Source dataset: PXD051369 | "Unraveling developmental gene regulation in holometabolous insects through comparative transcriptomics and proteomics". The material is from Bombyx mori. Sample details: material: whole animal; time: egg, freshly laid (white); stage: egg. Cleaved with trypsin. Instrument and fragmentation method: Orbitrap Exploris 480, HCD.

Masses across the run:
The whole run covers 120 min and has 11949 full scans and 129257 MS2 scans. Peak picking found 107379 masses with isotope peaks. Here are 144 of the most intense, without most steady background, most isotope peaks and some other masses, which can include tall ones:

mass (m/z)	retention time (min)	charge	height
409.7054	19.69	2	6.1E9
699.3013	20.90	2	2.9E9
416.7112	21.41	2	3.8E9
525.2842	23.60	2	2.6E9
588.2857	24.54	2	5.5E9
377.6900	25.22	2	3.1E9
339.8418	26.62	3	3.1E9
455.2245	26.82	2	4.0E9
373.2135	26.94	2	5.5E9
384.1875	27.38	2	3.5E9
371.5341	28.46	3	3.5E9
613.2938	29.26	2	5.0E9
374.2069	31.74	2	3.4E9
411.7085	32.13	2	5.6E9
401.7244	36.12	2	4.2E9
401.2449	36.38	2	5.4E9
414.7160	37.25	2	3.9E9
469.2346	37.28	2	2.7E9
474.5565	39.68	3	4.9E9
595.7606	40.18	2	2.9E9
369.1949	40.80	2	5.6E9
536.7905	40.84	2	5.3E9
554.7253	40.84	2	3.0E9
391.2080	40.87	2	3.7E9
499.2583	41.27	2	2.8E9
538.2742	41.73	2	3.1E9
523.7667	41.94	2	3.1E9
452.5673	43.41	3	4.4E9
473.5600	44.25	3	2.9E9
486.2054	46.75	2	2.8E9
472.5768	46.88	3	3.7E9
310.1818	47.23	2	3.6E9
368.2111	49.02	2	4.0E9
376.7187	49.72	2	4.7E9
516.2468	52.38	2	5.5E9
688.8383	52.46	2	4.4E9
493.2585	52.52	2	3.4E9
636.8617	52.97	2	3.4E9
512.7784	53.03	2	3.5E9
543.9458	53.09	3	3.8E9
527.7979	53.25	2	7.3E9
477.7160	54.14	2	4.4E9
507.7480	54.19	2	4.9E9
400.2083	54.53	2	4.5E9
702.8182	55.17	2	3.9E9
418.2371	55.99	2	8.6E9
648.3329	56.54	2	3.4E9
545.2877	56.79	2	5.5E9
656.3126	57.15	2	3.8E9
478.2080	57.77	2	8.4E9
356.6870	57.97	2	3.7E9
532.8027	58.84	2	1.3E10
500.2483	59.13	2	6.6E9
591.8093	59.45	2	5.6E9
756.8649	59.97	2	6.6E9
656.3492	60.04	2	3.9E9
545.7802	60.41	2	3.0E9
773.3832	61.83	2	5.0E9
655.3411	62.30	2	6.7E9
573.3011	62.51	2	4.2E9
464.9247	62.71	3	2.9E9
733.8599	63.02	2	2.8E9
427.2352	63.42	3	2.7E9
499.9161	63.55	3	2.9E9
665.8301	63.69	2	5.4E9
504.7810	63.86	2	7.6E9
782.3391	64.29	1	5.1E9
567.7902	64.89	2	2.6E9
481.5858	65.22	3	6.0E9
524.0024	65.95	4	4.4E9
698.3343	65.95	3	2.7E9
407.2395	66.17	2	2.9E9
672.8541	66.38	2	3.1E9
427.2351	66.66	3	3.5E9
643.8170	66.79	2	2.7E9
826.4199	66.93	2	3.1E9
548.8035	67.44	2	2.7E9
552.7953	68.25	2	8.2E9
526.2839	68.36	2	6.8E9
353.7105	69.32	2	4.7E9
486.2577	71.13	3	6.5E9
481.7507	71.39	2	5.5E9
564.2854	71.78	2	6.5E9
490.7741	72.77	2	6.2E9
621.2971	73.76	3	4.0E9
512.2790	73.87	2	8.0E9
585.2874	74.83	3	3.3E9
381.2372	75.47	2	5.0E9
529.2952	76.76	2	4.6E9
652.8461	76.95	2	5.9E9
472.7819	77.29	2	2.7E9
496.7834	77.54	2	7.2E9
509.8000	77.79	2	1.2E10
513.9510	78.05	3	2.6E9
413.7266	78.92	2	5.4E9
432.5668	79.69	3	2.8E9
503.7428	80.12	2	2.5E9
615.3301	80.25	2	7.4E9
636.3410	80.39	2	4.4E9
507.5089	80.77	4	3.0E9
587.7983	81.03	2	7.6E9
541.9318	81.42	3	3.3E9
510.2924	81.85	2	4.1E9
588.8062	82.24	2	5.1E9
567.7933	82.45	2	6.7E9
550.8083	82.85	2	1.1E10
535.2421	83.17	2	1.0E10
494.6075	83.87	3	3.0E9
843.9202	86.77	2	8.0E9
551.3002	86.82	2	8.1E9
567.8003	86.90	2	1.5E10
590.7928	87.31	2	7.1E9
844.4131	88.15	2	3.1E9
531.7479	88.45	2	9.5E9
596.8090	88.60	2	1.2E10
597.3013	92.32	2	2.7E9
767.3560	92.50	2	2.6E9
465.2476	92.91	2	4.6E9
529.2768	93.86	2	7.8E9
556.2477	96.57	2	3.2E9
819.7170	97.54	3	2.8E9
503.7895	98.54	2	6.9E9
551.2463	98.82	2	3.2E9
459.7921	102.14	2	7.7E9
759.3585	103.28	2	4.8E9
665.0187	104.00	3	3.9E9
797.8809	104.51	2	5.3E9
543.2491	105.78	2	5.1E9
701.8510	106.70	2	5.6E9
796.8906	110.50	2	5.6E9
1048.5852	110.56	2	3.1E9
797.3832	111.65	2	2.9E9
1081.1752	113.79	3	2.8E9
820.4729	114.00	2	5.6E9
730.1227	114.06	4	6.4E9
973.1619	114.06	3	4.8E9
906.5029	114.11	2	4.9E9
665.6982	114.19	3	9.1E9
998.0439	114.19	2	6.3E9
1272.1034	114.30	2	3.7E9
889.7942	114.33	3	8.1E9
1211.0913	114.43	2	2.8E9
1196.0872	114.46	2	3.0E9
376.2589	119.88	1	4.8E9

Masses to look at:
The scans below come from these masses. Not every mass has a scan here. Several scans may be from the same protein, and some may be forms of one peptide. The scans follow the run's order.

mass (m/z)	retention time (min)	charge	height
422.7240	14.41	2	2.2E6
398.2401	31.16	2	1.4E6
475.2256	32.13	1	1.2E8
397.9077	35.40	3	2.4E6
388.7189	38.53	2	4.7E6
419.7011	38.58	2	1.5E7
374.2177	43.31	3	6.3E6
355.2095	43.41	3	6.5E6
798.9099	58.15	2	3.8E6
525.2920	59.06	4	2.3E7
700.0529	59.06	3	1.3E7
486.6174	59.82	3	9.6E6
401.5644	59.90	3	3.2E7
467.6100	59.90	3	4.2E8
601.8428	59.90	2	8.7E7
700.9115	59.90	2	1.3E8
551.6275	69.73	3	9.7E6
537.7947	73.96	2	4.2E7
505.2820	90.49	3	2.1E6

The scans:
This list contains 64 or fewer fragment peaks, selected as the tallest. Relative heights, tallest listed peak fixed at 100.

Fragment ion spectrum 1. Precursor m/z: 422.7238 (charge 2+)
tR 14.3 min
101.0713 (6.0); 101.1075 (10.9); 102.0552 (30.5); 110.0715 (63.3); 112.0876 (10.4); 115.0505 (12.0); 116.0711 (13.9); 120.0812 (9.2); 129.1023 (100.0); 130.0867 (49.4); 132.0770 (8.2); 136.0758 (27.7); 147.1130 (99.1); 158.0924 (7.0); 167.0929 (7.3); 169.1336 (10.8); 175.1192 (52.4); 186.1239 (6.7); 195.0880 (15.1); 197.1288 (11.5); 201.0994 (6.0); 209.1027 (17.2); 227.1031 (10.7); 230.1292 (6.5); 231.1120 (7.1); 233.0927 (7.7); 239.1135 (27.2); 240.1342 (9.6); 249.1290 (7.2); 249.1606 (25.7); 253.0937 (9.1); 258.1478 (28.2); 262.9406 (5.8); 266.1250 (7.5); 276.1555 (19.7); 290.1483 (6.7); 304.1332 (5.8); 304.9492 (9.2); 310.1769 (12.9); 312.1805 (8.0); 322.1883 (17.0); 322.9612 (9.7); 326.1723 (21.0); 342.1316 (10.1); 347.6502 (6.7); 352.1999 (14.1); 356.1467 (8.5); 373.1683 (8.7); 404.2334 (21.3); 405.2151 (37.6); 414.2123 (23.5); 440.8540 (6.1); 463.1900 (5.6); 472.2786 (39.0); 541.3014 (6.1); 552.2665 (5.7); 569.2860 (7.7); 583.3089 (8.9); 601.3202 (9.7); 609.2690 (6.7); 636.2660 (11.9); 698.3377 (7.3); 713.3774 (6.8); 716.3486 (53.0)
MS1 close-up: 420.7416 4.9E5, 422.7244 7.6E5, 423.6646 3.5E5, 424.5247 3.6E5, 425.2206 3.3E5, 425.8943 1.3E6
Assigned peaks:
101.11 a1
102.06 imm. E
129.10 y1-H2O
130.09 y1-NH3
147.11 y1
227.10 b2-NH3
258.15 y2-H2O
276.16 y2
326.17 internal EPV
342.13 internal DEP
356.15 b3-NH3
373.17 b3
414.21 parent-NH3^2
472.28 y4
552.27 b5-NH3
583.31 y5-H2O
601.32 y5
698.34 b6
716.35 y6
Putative peptide: KDEPVEK, 99%
From: SHSP domain-containing protein (A0A8R2LV58)

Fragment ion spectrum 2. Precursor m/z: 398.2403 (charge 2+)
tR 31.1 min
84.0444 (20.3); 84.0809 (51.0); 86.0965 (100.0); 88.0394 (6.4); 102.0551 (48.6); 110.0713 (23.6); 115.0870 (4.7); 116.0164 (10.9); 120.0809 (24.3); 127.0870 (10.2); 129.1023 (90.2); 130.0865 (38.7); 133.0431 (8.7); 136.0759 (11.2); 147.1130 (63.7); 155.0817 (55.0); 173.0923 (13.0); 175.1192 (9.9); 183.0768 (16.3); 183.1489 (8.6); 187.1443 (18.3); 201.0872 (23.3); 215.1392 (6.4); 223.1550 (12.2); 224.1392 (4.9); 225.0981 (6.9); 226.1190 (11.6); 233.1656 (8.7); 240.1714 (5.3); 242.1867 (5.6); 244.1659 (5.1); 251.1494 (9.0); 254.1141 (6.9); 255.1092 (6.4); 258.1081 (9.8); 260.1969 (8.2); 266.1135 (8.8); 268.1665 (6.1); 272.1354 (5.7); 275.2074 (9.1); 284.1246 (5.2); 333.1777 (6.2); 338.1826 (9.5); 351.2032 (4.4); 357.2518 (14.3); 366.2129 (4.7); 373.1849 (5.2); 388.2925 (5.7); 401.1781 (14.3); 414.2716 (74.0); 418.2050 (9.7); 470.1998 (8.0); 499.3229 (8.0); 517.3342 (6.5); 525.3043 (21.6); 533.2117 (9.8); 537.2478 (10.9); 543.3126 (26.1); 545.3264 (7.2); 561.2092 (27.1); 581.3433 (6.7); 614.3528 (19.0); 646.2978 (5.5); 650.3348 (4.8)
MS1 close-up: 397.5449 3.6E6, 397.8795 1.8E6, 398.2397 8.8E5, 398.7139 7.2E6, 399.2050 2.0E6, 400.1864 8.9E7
Assigned peaks:
84.08 imm. K-NH3
86.10 imm. L/I
88.04 imm. D
110.07 imm. H
129.10 y1-H2O
130.09 y1-NH3
147.11 y1
223.16 a2
251.15 b2
333.18 y3
545.33 y5
Putative peptide: HILVADK, 35%
From: tRNA (guanine-N(7)-)-methyltransferase non-catalytic subunit wuho (101742388, A0A8R1WLZ2), if the peptide is right
Probably mixed in: DREC(+57.02)IELKK, charge 3, m/z 397.55; its peaks: b2 272.14, y2 275.21, y3 388.29, b3 401.18, y4 517.33, b4 561.21

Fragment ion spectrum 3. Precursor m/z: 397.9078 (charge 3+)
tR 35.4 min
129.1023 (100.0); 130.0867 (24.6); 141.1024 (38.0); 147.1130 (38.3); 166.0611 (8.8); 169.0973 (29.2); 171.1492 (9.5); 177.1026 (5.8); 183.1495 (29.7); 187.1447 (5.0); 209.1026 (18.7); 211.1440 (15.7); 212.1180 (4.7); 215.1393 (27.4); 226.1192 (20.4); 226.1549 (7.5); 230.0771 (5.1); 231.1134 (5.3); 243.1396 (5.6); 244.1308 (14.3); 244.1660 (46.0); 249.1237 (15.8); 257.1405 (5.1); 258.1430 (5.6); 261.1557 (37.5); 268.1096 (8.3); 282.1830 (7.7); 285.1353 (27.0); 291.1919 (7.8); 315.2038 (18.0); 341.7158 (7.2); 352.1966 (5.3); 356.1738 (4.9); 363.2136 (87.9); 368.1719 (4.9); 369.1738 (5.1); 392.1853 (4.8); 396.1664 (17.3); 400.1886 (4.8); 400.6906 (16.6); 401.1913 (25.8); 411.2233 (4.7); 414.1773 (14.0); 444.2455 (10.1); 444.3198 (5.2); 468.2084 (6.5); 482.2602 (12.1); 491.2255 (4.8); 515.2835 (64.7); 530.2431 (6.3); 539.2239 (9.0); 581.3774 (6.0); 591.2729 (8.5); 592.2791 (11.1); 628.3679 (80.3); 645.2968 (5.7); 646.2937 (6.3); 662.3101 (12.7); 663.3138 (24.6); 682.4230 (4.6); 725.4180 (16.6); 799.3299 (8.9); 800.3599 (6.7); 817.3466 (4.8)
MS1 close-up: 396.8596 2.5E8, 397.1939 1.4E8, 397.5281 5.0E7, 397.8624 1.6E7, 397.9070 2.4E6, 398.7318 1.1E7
Assigned peaks:
129.10 y1-H2O
130.09 y1-NH3
147.11 y1
171.15 a2
Putative peptide: VVVNVKDYKK, 60% / FTNQKLSILK, 5%
Another sequence also explains some of the peaks.
From: SHSP domain-containing protein (A0A8R2LV58), if the peptide is right
Probably mixed in: APLAEAPK, charge 2, m/z 398.73; its peaks: b2 169.10, y2 244.17, b3 282.18, y3 315.20, y4 444.25, b5 482.26, y5 515.28, y6 628.37, y7 725.42

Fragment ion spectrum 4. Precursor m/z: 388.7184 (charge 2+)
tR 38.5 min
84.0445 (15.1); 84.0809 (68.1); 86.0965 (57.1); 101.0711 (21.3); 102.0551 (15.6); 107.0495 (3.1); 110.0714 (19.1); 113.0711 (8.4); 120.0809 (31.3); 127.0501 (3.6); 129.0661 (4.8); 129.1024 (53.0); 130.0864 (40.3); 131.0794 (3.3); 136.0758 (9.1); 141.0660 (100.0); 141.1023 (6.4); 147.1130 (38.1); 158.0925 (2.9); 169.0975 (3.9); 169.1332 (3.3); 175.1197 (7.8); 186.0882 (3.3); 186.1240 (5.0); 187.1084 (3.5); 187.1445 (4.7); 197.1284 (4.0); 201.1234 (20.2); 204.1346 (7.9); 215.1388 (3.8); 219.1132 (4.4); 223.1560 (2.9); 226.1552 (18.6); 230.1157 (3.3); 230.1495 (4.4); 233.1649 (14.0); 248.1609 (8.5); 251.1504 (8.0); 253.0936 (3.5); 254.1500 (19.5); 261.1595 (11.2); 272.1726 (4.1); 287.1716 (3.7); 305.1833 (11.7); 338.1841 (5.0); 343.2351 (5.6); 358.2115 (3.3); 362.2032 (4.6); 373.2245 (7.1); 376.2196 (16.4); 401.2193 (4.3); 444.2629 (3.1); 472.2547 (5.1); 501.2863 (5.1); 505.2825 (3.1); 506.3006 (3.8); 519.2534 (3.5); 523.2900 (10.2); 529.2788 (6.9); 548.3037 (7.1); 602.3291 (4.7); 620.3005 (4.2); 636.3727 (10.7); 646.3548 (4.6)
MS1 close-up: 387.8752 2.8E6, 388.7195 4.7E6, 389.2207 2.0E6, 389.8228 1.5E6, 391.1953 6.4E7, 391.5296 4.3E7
Assigned peaks:
84.04 imm. Q-NH3
84.08 imm. K-NH3
101.07 imm. Q
129.10 y1-H2O
130.09 y1-NH3
147.11 y1
230.15 b2
248.16 y2
287.17 y3-H2O
305.18 y3
358.21 b3
401.22 y4-H2O
472.25 b4
529.28 b5
Putative peptide: TKQNGTK, 75%
From: Yokozuna protein (Yokozuna, O96968), if the peptide is right

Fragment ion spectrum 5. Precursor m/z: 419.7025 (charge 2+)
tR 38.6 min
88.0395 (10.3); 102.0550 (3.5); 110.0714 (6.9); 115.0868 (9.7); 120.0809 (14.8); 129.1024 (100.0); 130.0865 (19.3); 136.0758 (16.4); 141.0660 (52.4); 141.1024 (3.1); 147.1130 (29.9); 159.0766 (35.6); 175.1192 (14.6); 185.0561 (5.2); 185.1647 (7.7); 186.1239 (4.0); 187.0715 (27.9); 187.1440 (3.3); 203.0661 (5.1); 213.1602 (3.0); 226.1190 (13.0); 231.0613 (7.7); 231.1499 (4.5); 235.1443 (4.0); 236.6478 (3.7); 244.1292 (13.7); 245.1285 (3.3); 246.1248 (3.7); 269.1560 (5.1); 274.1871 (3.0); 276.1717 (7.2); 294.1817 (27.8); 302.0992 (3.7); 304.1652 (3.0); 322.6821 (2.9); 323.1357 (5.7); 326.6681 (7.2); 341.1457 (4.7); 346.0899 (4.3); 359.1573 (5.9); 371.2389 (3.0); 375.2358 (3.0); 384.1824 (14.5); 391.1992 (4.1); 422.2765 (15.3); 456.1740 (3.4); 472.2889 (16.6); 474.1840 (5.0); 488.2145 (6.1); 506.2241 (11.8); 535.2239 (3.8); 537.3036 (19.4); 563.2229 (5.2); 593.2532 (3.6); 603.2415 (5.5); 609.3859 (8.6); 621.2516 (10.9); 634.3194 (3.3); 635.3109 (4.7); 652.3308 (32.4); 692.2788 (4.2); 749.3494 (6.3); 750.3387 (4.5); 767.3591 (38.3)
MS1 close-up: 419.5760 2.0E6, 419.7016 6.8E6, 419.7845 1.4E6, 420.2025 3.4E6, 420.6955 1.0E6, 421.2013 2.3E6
Assigned peaks:
88.04 imm. D
120.08 imm. F
129.10 y1-H2O
130.09 y1-NH3
147.11 y1
159.08 a2
187.07 b2
203.07 internal DD-CO
231.06 internal DD
244.13 internal DK
269.16 y4^2
276.17 y2-H2O
294.18 y2
302.10 b3
326.67 y5^2
346.09 internal DDD
359.16 internal DDK
384.18 y6^2
391.20 internal DKF
422.28 y3
474.18 internal DDDK
506.22 internal DDKF
537.30 y4
634.32 y5-H2O
652.33 y5
749.35 y6-H2O
750.34 y6-NH3
767.36 y6
Putative peptide: ADDDKFK, 99%
From: SHSP domain-containing protein (A0A8R2LV58)

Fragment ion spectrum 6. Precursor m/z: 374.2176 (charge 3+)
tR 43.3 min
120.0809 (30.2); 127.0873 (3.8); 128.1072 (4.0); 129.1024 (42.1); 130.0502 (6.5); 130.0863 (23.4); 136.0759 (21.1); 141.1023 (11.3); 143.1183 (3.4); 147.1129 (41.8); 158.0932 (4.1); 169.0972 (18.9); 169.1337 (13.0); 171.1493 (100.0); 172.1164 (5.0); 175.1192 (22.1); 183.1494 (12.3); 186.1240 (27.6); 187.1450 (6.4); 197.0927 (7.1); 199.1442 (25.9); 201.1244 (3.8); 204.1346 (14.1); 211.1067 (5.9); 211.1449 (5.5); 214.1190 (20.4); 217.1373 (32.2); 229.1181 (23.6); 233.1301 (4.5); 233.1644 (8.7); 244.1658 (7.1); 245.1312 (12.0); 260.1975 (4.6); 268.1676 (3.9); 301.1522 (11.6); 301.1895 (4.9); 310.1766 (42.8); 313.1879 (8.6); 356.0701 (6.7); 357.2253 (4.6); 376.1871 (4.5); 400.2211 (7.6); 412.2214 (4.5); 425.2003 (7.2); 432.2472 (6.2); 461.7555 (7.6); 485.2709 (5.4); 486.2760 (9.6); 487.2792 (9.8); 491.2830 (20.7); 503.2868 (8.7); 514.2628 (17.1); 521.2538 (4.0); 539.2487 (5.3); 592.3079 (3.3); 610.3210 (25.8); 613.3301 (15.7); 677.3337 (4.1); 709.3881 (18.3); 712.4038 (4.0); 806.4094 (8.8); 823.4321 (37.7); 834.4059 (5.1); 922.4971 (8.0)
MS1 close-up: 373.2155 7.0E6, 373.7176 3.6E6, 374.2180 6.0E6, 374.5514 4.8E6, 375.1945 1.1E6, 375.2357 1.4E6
Assigned peaks:
129.10 y1-H2O
130.09 y1-NH3
136.08 imm. Y
147.11 y1
171.15 a2
186.12 internal VN-CO
199.14 b2
214.12 internal VN
301.15 internal K(+57.02)D
310.18 y2
313.19 internal VVN
400.22 internal VK(+57.02)D
412.22 y6^2
425.20 y3
461.76 y7^2
514.26 internal NVK(+57.02)D
592.31 y4-H2O
610.32 y4
709.39 y5
806.41 y6-NH3
823.43 y6
922.50 y7
Putative peptide: VVVNVK(+57.02)DYK, 75%
From: SHSP domain-containing protein (A0A8R2LV58), if the peptide is right

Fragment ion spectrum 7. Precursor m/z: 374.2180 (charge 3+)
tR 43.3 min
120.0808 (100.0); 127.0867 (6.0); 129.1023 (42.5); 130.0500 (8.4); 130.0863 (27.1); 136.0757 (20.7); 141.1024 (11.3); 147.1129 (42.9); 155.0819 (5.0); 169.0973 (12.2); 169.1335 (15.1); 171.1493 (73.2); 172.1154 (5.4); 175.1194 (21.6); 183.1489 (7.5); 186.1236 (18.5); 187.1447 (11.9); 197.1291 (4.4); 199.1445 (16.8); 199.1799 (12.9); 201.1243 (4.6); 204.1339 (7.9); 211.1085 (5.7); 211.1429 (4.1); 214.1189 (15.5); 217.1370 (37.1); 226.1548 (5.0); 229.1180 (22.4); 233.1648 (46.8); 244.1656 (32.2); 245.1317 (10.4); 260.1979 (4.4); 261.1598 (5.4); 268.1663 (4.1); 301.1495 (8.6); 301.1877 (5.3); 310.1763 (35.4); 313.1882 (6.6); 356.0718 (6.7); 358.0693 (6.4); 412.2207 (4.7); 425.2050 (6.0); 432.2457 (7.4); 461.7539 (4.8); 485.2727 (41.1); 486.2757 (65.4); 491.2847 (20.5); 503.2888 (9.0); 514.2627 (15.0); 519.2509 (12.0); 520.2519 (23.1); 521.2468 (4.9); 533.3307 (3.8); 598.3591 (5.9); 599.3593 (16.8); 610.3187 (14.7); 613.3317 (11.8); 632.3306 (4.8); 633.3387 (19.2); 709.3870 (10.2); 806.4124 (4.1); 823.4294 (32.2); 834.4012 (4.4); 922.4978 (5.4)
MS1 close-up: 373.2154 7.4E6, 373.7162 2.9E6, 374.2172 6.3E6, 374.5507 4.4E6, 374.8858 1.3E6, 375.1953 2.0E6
Assigned peaks:
129.10 y1-H2O
130.09 y1-NH3
136.08 imm. Y
147.11 y1
171.15 a2
199.14 b2
310.18 y2
313.19 internal VVN
412.22 y6^2
425.21 y3
461.75 y7^2
514.26 internal NVK(+57.02)D
610.32 y4
709.39 y5
806.41 y6-NH3
823.43 y6
922.50 y7
Putative peptide: VVVNVK(+57.02)DYK, 75%
From: SHSP domain-containing protein (A0A8R2LV58), if the peptide is right

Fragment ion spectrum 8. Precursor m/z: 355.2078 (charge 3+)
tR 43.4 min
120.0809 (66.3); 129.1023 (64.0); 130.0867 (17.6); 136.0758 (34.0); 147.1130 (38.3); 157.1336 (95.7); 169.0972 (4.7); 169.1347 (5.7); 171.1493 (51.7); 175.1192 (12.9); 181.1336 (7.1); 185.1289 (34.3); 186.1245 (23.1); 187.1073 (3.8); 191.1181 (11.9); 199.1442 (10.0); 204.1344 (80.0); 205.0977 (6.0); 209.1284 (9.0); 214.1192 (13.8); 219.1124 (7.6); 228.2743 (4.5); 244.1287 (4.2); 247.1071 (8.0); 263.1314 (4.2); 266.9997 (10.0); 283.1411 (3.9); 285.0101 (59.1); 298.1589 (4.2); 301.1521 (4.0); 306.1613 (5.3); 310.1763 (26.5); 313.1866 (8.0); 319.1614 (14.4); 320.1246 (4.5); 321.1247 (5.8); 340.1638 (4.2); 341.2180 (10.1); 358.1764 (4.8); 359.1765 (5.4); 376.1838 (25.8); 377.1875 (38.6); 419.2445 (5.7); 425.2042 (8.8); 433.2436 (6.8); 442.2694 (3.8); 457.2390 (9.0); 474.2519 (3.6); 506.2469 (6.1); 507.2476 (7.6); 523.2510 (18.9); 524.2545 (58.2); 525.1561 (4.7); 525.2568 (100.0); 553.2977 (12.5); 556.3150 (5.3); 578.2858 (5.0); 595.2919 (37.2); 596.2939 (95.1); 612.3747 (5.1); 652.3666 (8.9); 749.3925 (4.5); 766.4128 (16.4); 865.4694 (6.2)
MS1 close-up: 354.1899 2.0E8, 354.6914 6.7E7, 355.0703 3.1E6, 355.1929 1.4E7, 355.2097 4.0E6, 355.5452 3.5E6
Assigned peaks:
129.10 y1-H2O
130.09 y1-NH3
136.08 imm. Y
147.11 y1
171.15 a2
181.13 b2-H2O
199.14 b2
310.18 y2
425.20 y3
433.24 y7^2
553.30 y4
652.37 y5
766.41 y6
Putative peptide: VVVNVKDYK, 90%
From: SHSP domain-containing protein (A0A8R2LV58)

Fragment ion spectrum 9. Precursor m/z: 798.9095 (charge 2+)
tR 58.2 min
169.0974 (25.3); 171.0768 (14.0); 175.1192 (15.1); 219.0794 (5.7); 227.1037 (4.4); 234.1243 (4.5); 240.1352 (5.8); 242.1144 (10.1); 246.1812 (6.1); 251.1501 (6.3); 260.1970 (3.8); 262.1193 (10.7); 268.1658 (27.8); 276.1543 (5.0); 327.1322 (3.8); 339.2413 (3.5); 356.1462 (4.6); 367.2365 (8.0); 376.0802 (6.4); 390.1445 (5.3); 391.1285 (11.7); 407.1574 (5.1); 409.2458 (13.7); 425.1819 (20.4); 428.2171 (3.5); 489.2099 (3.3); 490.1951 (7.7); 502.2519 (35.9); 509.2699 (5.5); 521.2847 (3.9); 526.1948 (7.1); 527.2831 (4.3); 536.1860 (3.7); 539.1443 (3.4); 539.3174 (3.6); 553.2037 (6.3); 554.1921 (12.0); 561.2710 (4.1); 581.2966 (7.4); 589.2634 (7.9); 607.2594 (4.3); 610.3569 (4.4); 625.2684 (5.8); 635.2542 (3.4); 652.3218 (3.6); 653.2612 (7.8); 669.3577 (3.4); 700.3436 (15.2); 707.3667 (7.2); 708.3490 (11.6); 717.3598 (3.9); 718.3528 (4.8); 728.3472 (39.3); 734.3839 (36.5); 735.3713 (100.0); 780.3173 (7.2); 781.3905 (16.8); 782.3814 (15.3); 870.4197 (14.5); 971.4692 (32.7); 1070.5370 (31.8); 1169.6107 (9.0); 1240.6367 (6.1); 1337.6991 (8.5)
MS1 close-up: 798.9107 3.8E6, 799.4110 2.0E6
Assigned peaks:
171.08 b2-H2O
240.14 internal APA
242.11 b3-H2O
268.17 internal PAV
276.15 y2
356.15 internal EPE
367.24 internal PAVV
428.22 b5
502.25 y4
509.27 b6-H2O
527.28 b6
539.32 internal PAVVTA
669.36 y13^2
728.35 y6
870.42 y8
971.47 y9
1070.54 y10
1169.61 y11
1240.64 y12
1337.70 y13
Putative peptide: TSAPAVVTAAPEPEEK, 99%
From: SHSP domain-containing protein (A0A8R2LV58)

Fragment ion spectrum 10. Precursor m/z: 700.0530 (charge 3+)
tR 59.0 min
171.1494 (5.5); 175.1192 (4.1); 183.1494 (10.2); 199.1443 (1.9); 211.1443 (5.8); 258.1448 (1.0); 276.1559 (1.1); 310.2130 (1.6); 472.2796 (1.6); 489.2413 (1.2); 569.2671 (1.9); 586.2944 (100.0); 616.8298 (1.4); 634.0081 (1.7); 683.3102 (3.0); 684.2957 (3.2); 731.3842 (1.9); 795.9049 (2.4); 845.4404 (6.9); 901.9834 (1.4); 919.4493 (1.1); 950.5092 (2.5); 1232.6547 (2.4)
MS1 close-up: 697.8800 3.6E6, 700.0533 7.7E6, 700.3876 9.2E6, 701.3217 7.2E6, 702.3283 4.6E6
Assigned peaks:
171.15 a2
199.14 b2
258.14 y2-H2O
276.16 y2
472.28 y4
616.83 y10^2
634.01 y17^3
731.38 y13^2
795.90 y14^2
845.44 y15^2
901.98 y16^2
950.51 y17^2
1232.65 y10
Putative peptide: VVPIVETGAPYKKDEPVEK, 90%
From: SHSP domain-containing protein (A0A8R2LV58)

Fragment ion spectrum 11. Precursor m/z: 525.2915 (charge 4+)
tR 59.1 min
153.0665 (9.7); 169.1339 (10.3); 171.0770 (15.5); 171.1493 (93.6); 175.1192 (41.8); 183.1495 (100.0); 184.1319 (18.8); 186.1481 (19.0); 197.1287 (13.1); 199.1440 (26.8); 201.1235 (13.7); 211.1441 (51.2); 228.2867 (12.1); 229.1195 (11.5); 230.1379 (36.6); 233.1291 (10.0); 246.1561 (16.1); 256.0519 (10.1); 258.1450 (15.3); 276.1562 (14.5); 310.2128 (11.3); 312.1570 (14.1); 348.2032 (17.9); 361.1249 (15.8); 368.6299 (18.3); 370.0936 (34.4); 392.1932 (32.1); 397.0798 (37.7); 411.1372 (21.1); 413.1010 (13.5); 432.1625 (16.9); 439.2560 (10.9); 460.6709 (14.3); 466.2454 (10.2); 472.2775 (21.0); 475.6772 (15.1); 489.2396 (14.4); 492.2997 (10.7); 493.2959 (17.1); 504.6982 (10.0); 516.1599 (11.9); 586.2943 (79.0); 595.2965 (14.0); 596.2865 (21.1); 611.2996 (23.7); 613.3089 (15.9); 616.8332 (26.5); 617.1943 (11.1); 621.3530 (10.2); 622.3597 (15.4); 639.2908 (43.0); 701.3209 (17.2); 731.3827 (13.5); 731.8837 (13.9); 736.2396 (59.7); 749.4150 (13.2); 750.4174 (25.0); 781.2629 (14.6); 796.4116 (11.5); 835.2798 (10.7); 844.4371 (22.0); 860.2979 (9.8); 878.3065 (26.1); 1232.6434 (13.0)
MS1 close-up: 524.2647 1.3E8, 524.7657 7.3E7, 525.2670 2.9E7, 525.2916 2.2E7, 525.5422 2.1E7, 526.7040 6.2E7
Same neutral mass as scan 10, at another charge and at about the same time. The peaks in common include scan 10's b2, y2, y4, y10, y10^2 and y13^2.
Assigned peaks:
171.15 a2
199.14 b2
258.15 y2-H2O
276.16 y2
472.28 y4
616.83 y10^2
731.38 y13^2
731.88 y13^2 M+1
749.42 b14^2
844.44 y7
1232.64 y10
Putative peptide: VVPIVETGAPYKKDEPVEK, 90%
From: SHSP domain-containing protein (A0A8R2LV58)

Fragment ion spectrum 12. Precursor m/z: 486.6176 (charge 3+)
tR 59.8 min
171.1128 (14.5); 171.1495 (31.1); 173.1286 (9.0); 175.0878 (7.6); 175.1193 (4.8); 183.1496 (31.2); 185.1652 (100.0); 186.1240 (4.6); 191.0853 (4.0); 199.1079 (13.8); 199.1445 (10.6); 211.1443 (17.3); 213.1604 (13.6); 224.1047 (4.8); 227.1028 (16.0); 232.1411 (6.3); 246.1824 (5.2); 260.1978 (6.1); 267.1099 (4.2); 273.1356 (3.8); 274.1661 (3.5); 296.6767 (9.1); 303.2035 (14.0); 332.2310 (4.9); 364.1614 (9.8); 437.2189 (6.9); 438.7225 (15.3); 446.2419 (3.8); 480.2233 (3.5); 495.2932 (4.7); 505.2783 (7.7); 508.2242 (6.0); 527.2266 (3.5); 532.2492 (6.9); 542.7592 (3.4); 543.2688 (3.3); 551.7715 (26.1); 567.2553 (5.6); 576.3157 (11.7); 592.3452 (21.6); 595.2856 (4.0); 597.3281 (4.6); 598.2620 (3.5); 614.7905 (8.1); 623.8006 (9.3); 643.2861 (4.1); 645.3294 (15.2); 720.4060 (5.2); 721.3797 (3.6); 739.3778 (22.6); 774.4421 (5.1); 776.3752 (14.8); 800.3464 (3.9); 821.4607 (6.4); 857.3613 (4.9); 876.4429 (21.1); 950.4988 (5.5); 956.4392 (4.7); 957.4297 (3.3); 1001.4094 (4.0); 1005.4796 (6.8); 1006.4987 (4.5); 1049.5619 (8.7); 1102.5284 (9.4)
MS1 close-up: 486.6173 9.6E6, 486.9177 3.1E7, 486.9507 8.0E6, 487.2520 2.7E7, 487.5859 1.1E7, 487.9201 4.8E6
Against scan 11, this peptide measures about 640.31 Da lighter. The peaks in common include that scan's b2. Moved by the same mass, divided by the ion's charge: scan 11's y10 to 592.35 (y4 here), y10^2 to 296.68 (y4^2 here).
Assigned peaks:
171.15 a2
199.14 b2
296.68 y4^2
332.23 y2
495.29 y3
592.35 y4
720.41 y6
821.46 y7
950.50 y8
1049.56 y9
Putative peptide: VVPIVETGAPYK(+57.02)K, 65% / VVPIVETGAPYKK(+57.02), 10%
The site of the modification is ambiguous.
From: SHSP domain-containing protein (A0A8R2LV58), if the peptide is right

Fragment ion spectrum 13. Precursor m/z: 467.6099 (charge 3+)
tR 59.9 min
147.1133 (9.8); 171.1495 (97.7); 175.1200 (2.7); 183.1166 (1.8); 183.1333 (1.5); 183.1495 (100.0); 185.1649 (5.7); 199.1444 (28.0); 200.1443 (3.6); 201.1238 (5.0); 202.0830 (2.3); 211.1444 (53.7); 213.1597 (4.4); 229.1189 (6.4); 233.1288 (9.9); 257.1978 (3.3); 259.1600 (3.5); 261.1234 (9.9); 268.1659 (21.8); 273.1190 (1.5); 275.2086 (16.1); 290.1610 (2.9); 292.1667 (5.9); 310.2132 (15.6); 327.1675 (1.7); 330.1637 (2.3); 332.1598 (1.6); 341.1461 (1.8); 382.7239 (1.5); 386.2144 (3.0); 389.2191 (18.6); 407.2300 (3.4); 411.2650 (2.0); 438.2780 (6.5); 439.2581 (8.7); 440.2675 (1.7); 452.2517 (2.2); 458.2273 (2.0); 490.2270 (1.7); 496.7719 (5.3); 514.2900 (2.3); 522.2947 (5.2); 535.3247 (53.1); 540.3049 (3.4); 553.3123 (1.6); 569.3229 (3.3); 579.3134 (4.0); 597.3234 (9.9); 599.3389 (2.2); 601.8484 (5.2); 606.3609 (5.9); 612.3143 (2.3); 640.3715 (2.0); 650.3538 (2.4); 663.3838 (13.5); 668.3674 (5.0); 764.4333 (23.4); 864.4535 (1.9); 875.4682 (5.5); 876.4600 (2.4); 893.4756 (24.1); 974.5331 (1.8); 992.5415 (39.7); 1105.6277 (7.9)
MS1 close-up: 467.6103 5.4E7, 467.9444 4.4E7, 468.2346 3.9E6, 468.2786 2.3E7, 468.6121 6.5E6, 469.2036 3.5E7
Relative to scan 11, this peptide measures about 697.33 Da lighter. The peaks in common include scan 11's b2. Shifted by that mass, divided by the ion's charge: that scan's y7 to 147.11 (y1 here), y10 to 535.32 (y4 here), y10^2 to 268.17 (y4^2 here), y13^2 to 382.72 (y7^2 here).
Assigned peaks:
147.11 y1
171.15 a2
183.15 internal PI-CO
185.16 internal IV-CO
199.14 b2
201.12 internal VE-CO
211.14 internal PI
213.16 internal IV
229.12 internal VE
233.13 internal PY-CO
257.20 y2-H2O
261.12 internal PY
268.17 y4^2
275.21 y2
292.17 internal YK
310.21 internal VPI
327.17 internal TGAP
332.16 internal APY
382.72 y7^2
389.22 internal PYK
439.26 internal PIVE
496.77 y9^2
535.32 y4
540.30 internal PIVET
553.31 y10^2
597.32 internal PIVETG
601.85 y11^2
606.36 y5
663.38 y6
764.43 y7
875.47 y8-H2O
893.48 y8
974.53 y9-H2O
992.54 y9
1105.63 y10
Putative peptide: VVPIVETGAPYKK, 99%
From: SHSP domain-containing protein (A0A8R2LV58)

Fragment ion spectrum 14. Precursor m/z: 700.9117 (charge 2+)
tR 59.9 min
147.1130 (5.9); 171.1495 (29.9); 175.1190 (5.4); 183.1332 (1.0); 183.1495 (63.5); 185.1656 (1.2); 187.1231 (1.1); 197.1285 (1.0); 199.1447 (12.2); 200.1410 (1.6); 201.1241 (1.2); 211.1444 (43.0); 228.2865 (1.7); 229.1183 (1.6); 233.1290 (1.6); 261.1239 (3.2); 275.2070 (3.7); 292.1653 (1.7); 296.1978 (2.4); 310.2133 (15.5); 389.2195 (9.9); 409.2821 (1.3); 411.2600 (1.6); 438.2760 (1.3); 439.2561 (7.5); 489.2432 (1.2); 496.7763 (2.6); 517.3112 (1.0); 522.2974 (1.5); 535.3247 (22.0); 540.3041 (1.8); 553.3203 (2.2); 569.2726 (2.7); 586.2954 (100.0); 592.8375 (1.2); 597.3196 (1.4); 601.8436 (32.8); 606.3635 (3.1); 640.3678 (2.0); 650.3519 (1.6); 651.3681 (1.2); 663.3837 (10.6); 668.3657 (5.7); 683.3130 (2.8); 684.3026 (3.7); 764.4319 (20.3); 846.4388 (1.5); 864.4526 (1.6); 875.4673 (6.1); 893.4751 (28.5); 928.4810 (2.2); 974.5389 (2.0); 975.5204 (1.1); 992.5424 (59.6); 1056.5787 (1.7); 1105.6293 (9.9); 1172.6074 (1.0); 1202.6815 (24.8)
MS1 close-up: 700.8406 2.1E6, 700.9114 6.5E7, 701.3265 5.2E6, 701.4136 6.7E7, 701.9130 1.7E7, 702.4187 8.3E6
The same neutral mass as scan 13, at another charge and at about the same time. The peaks in common include scan 13's y6, y7, y8, y9, y9^2, y10, y10^2 and y11^2.
Assigned peaks:
147.11 y1
171.15 a2
183.15 internal PI-CO
197.13 internal VP
199.14 b2
201.12 internal VE-CO
211.14 internal PI
229.12 internal VE
233.13 internal PY-CO
261.12 internal PY
275.21 y2
292.17 internal YK
296.20 b3
310.21 internal VPI
389.22 internal PYK
409.28 b4
438.28 y3
439.26 internal PIVE
496.78 y9^2
517.31 y4-H2O
535.32 y4
540.30 internal PIVET
553.32 y10^2
592.84 y11-H2O^2
601.84 y11^2
606.36 y5
663.38 y6
764.43 y7
875.47 y8-H2O
893.48 y8
974.54 y9-H2O
975.52 y9-NH3
992.54 y9
1105.63 y10
1202.68 y11
Putative peptide: VVPIVETGAPYKK, 99%
From: SHSP domain-containing protein (A0A8R2LV58)

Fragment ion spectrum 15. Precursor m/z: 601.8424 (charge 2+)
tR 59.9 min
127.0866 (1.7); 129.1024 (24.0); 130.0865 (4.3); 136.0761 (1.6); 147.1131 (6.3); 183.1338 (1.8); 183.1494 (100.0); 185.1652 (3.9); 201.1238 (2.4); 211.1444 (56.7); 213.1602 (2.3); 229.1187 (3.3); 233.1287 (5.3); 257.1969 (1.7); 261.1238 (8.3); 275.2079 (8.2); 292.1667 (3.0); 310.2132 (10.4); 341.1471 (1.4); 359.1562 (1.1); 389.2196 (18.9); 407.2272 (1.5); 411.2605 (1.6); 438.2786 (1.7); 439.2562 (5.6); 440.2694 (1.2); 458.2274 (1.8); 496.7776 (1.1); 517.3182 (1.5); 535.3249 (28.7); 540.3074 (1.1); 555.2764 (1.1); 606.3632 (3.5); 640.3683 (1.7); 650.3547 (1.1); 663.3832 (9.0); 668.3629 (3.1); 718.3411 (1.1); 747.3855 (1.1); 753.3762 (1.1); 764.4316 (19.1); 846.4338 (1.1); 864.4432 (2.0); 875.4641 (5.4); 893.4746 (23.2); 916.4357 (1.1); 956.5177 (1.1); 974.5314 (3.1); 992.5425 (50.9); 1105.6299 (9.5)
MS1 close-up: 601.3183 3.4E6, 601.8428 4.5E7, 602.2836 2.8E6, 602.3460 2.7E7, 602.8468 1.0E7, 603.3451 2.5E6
Compared with scan 13, this peptide measures about 198.14 Da lighter. The two peak together, so the shorter may have broken off the longer in the ion source. Shared peaks include scan 13's y4, y5, y6, y7, y8, y9, y9^2 and y10.
Assigned peaks:
129.10 y1-H2O
130.09 y1-NH3
136.08 imm. Y
147.11 y1
183.15 a2
185.17 internal IV-CO
201.12 internal VE-CO
211.14 b2
213.16 internal IV
229.12 internal VE
233.13 internal PY-CO
257.20 y2-H2O
261.12 internal PY
275.21 y2
292.17 internal YK
310.21 b3
359.16 internal ETGA
389.22 internal PYK
411.26 a4
439.26 b4
496.78 y9^2
517.32 y4-H2O
535.32 y4
540.31 b5
606.36 y5
640.37 a7
650.35 b7-H2O
663.38 y6
668.36 b7
764.43 y7
875.46 y8-H2O
893.47 y8
974.53 y9-H2O
992.54 y9
1105.63 y10
Putative peptide: PIVETGAPYKK, 99%
From: SHSP domain-containing protein (A0A8R2LV58)

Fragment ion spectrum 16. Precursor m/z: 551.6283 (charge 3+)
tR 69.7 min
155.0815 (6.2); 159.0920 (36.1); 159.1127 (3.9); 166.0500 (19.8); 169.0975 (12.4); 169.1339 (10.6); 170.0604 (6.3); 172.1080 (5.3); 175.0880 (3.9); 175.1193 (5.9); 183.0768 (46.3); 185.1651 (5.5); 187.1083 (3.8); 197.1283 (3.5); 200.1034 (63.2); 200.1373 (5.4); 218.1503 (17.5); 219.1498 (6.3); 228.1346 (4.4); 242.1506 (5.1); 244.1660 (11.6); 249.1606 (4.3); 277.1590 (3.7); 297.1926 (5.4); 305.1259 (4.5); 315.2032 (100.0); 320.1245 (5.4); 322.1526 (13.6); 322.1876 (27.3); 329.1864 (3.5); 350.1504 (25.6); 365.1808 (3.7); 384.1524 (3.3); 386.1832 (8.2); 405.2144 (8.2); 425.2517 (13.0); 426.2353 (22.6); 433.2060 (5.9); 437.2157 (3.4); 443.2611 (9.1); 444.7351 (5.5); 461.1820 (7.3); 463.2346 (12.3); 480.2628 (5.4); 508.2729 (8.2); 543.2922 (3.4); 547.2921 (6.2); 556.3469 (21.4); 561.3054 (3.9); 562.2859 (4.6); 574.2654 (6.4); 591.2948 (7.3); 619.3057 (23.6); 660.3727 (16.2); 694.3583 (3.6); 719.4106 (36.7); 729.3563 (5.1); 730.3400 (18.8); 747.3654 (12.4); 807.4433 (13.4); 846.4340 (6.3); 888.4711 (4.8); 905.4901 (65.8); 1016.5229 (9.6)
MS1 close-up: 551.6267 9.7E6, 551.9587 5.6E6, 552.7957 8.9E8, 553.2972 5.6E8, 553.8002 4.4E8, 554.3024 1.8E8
Assigned peaks:
218.15 y2
329.19 y3-H2O
365.18 y7-H2O^2
547.29 b5
562.29 y5
619.31 y6
660.37 b6
729.36 y7-H2O
730.34 y7-NH3
747.37 y7
807.44 b7
846.43 y8
Putative peptide: VKGDFIFVQGSQEAK, 99%
From: SHSP domain-containing protein (A0A8R2LV58)

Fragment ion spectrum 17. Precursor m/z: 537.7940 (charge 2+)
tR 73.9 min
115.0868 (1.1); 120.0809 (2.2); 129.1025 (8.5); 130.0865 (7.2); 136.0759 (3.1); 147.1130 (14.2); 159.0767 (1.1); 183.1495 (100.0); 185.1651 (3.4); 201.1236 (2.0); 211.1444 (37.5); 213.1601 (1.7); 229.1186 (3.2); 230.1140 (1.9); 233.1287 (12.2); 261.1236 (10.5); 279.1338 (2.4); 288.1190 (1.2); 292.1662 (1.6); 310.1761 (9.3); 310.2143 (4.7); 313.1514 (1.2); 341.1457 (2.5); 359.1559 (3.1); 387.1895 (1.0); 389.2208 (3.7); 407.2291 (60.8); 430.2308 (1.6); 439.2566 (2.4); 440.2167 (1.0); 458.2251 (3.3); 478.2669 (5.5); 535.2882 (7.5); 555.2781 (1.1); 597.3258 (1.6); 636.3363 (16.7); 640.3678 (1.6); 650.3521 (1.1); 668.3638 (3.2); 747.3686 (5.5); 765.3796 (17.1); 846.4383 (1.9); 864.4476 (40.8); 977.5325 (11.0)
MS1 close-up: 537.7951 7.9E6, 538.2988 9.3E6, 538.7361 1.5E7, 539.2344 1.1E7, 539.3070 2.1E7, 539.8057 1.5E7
Compared with scan 15, the neutral mass is about 128.10 Da lighter. The peaks in common include that scan's b2, b3, b4, b7 and y1. Moved by the same mass: scan 15's y4 to 407.23 (y3 here), y5 to 478.27 (y4 here), y6 to 535.29 (y5 here), y7 to 636.34 (y6 here), y8 to 765.38 (y7 here).
Assigned peaks:
129.10 y1-H2O
130.09 y1-NH3
136.08 imm. Y
147.11 y1
159.08 internal TG
183.15 a2
185.17 internal IV-CO
201.12 internal VE-CO
211.14 b2
213.16 internal IV
229.12 internal VE
230.11 internal TGA
233.13 internal PY-CO
261.12 internal PY
288.12 internal ETG
292.17 y2-H2O
310.18 y2
310.21 b3
359.16 internal ETGA
387.19 internal VETG
389.22 y3-H2O
407.23 y3
439.26 b4
478.27 y4
535.29 y5
597.33 b6
636.34 y6
640.37 a7
650.35 b7-H2O
668.36 b7
747.37 y7-H2O
765.38 y7
846.44 y8-H2O
864.45 y8
977.53 y9
Putative peptide: PIVETGAPYK, 99%
From: SHSP domain-containing protein (A0A8R2LV58)

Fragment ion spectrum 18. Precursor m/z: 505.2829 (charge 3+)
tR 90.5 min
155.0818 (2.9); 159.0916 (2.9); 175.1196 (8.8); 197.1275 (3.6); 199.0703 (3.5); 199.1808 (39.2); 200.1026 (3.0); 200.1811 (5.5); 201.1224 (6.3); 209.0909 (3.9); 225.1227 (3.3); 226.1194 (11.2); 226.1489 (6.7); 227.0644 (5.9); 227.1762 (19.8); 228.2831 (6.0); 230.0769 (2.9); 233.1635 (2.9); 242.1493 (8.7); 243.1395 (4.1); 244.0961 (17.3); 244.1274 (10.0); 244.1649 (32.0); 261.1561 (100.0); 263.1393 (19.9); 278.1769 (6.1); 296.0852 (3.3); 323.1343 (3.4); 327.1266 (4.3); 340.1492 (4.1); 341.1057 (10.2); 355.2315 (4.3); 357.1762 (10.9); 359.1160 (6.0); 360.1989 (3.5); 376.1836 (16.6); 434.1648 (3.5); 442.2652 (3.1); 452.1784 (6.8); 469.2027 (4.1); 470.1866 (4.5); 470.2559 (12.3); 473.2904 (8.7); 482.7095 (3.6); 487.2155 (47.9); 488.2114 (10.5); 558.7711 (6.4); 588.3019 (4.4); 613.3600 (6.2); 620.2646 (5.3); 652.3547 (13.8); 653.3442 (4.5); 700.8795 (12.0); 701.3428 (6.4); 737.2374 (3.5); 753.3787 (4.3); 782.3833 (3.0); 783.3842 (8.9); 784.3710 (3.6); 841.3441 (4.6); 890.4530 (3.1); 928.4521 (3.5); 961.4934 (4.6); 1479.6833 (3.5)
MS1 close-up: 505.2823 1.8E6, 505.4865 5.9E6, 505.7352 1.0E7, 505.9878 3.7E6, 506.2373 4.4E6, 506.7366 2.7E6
Assigned peaks:
159.09 imm. W
175.12 y1
360.20 y3
376.18 y6^2
473.29 y4
588.30 y5
652.35 y10^2
700.88 y11^2
961.49 y8
Putative peptide: LPWRPLYDLGQR, 75%
From: Proteasome activator complex subunit 4 (A0A8R2R8D6), if the peptide is right

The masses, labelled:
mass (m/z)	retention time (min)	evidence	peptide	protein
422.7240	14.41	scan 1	KDEPVEK	SHSP domain-containing protein (A0A8R2LV58)
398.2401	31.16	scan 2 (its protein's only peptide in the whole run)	HILVADK (only a guess)	tRNA (guanine-N(7)-)-methyltransferase non-catalytic subunit wuho (A0A8R1WLZ2), if the peptide is right (rests on one peptide)
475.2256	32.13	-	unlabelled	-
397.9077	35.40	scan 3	VVVNVKDYKK (uncertain)	SHSP domain-containing protein (A0A8R2LV58), if the peptide is right
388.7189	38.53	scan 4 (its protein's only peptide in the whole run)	TKQNGTK (uncertain)	Yokozuna, if the peptide is right (rests on one peptide)
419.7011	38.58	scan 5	ADDDKFK	SHSP domain-containing protein (A0A8R2LV58)
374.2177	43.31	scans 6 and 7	VVVNVK(+57.02)DYK (uncertain)	SHSP domain-containing protein (A0A8R2LV58), if the peptide is right
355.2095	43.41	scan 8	VVVNVKDYK	SHSP domain-containing protein (A0A8R2LV58)
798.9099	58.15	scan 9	TSAPAVVTAAPEPEEK	SHSP domain-containing protein (A0A8R2LV58)
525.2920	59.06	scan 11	VVPIVETGAPYKKDEPVEK	SHSP domain-containing protein (A0A8R2LV58)
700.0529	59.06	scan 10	VVPIVETGAPYKKDEPVEK	SHSP domain-containing protein (A0A8R2LV58)
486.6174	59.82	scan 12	VVPIVETGAPYK(+57.02)K (uncertain)	SHSP domain-containing protein (A0A8R2LV58), if the peptide is right
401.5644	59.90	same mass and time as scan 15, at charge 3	PIVETGAPYKK	SHSP domain-containing protein (A0A8R2LV58)
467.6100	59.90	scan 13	VVPIVETGAPYKK	SHSP domain-containing protein (A0A8R2LV58)
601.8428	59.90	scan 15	PIVETGAPYKK	SHSP domain-containing protein (A0A8R2LV58)
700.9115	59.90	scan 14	VVPIVETGAPYKK	SHSP domain-containing protein (A0A8R2LV58)
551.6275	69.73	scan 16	VKGDFIFVQGSQEAK	SHSP domain-containing protein (A0A8R2LV58)
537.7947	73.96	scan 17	PIVETGAPYK	SHSP domain-containing protein (A0A8R2LV58)
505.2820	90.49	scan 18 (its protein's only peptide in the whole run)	LPWRPLYDLGQR (uncertain)	Proteasome activator complex subunit 4 (A0A8R2R8D6), if the peptide is right (rests on one peptide)

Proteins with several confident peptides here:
- Scans 1, 5, 8, 9, 10, 11, 13, 14, 15, 16 and 17: 9 peptides of SHSP domain-containing protein (A0A8R2LV58). These scans cover residues 73-88, 96-110, 165-183 and 199-214 of its 241 residues. Scans 3, 6, 7 and 12 may belong here too.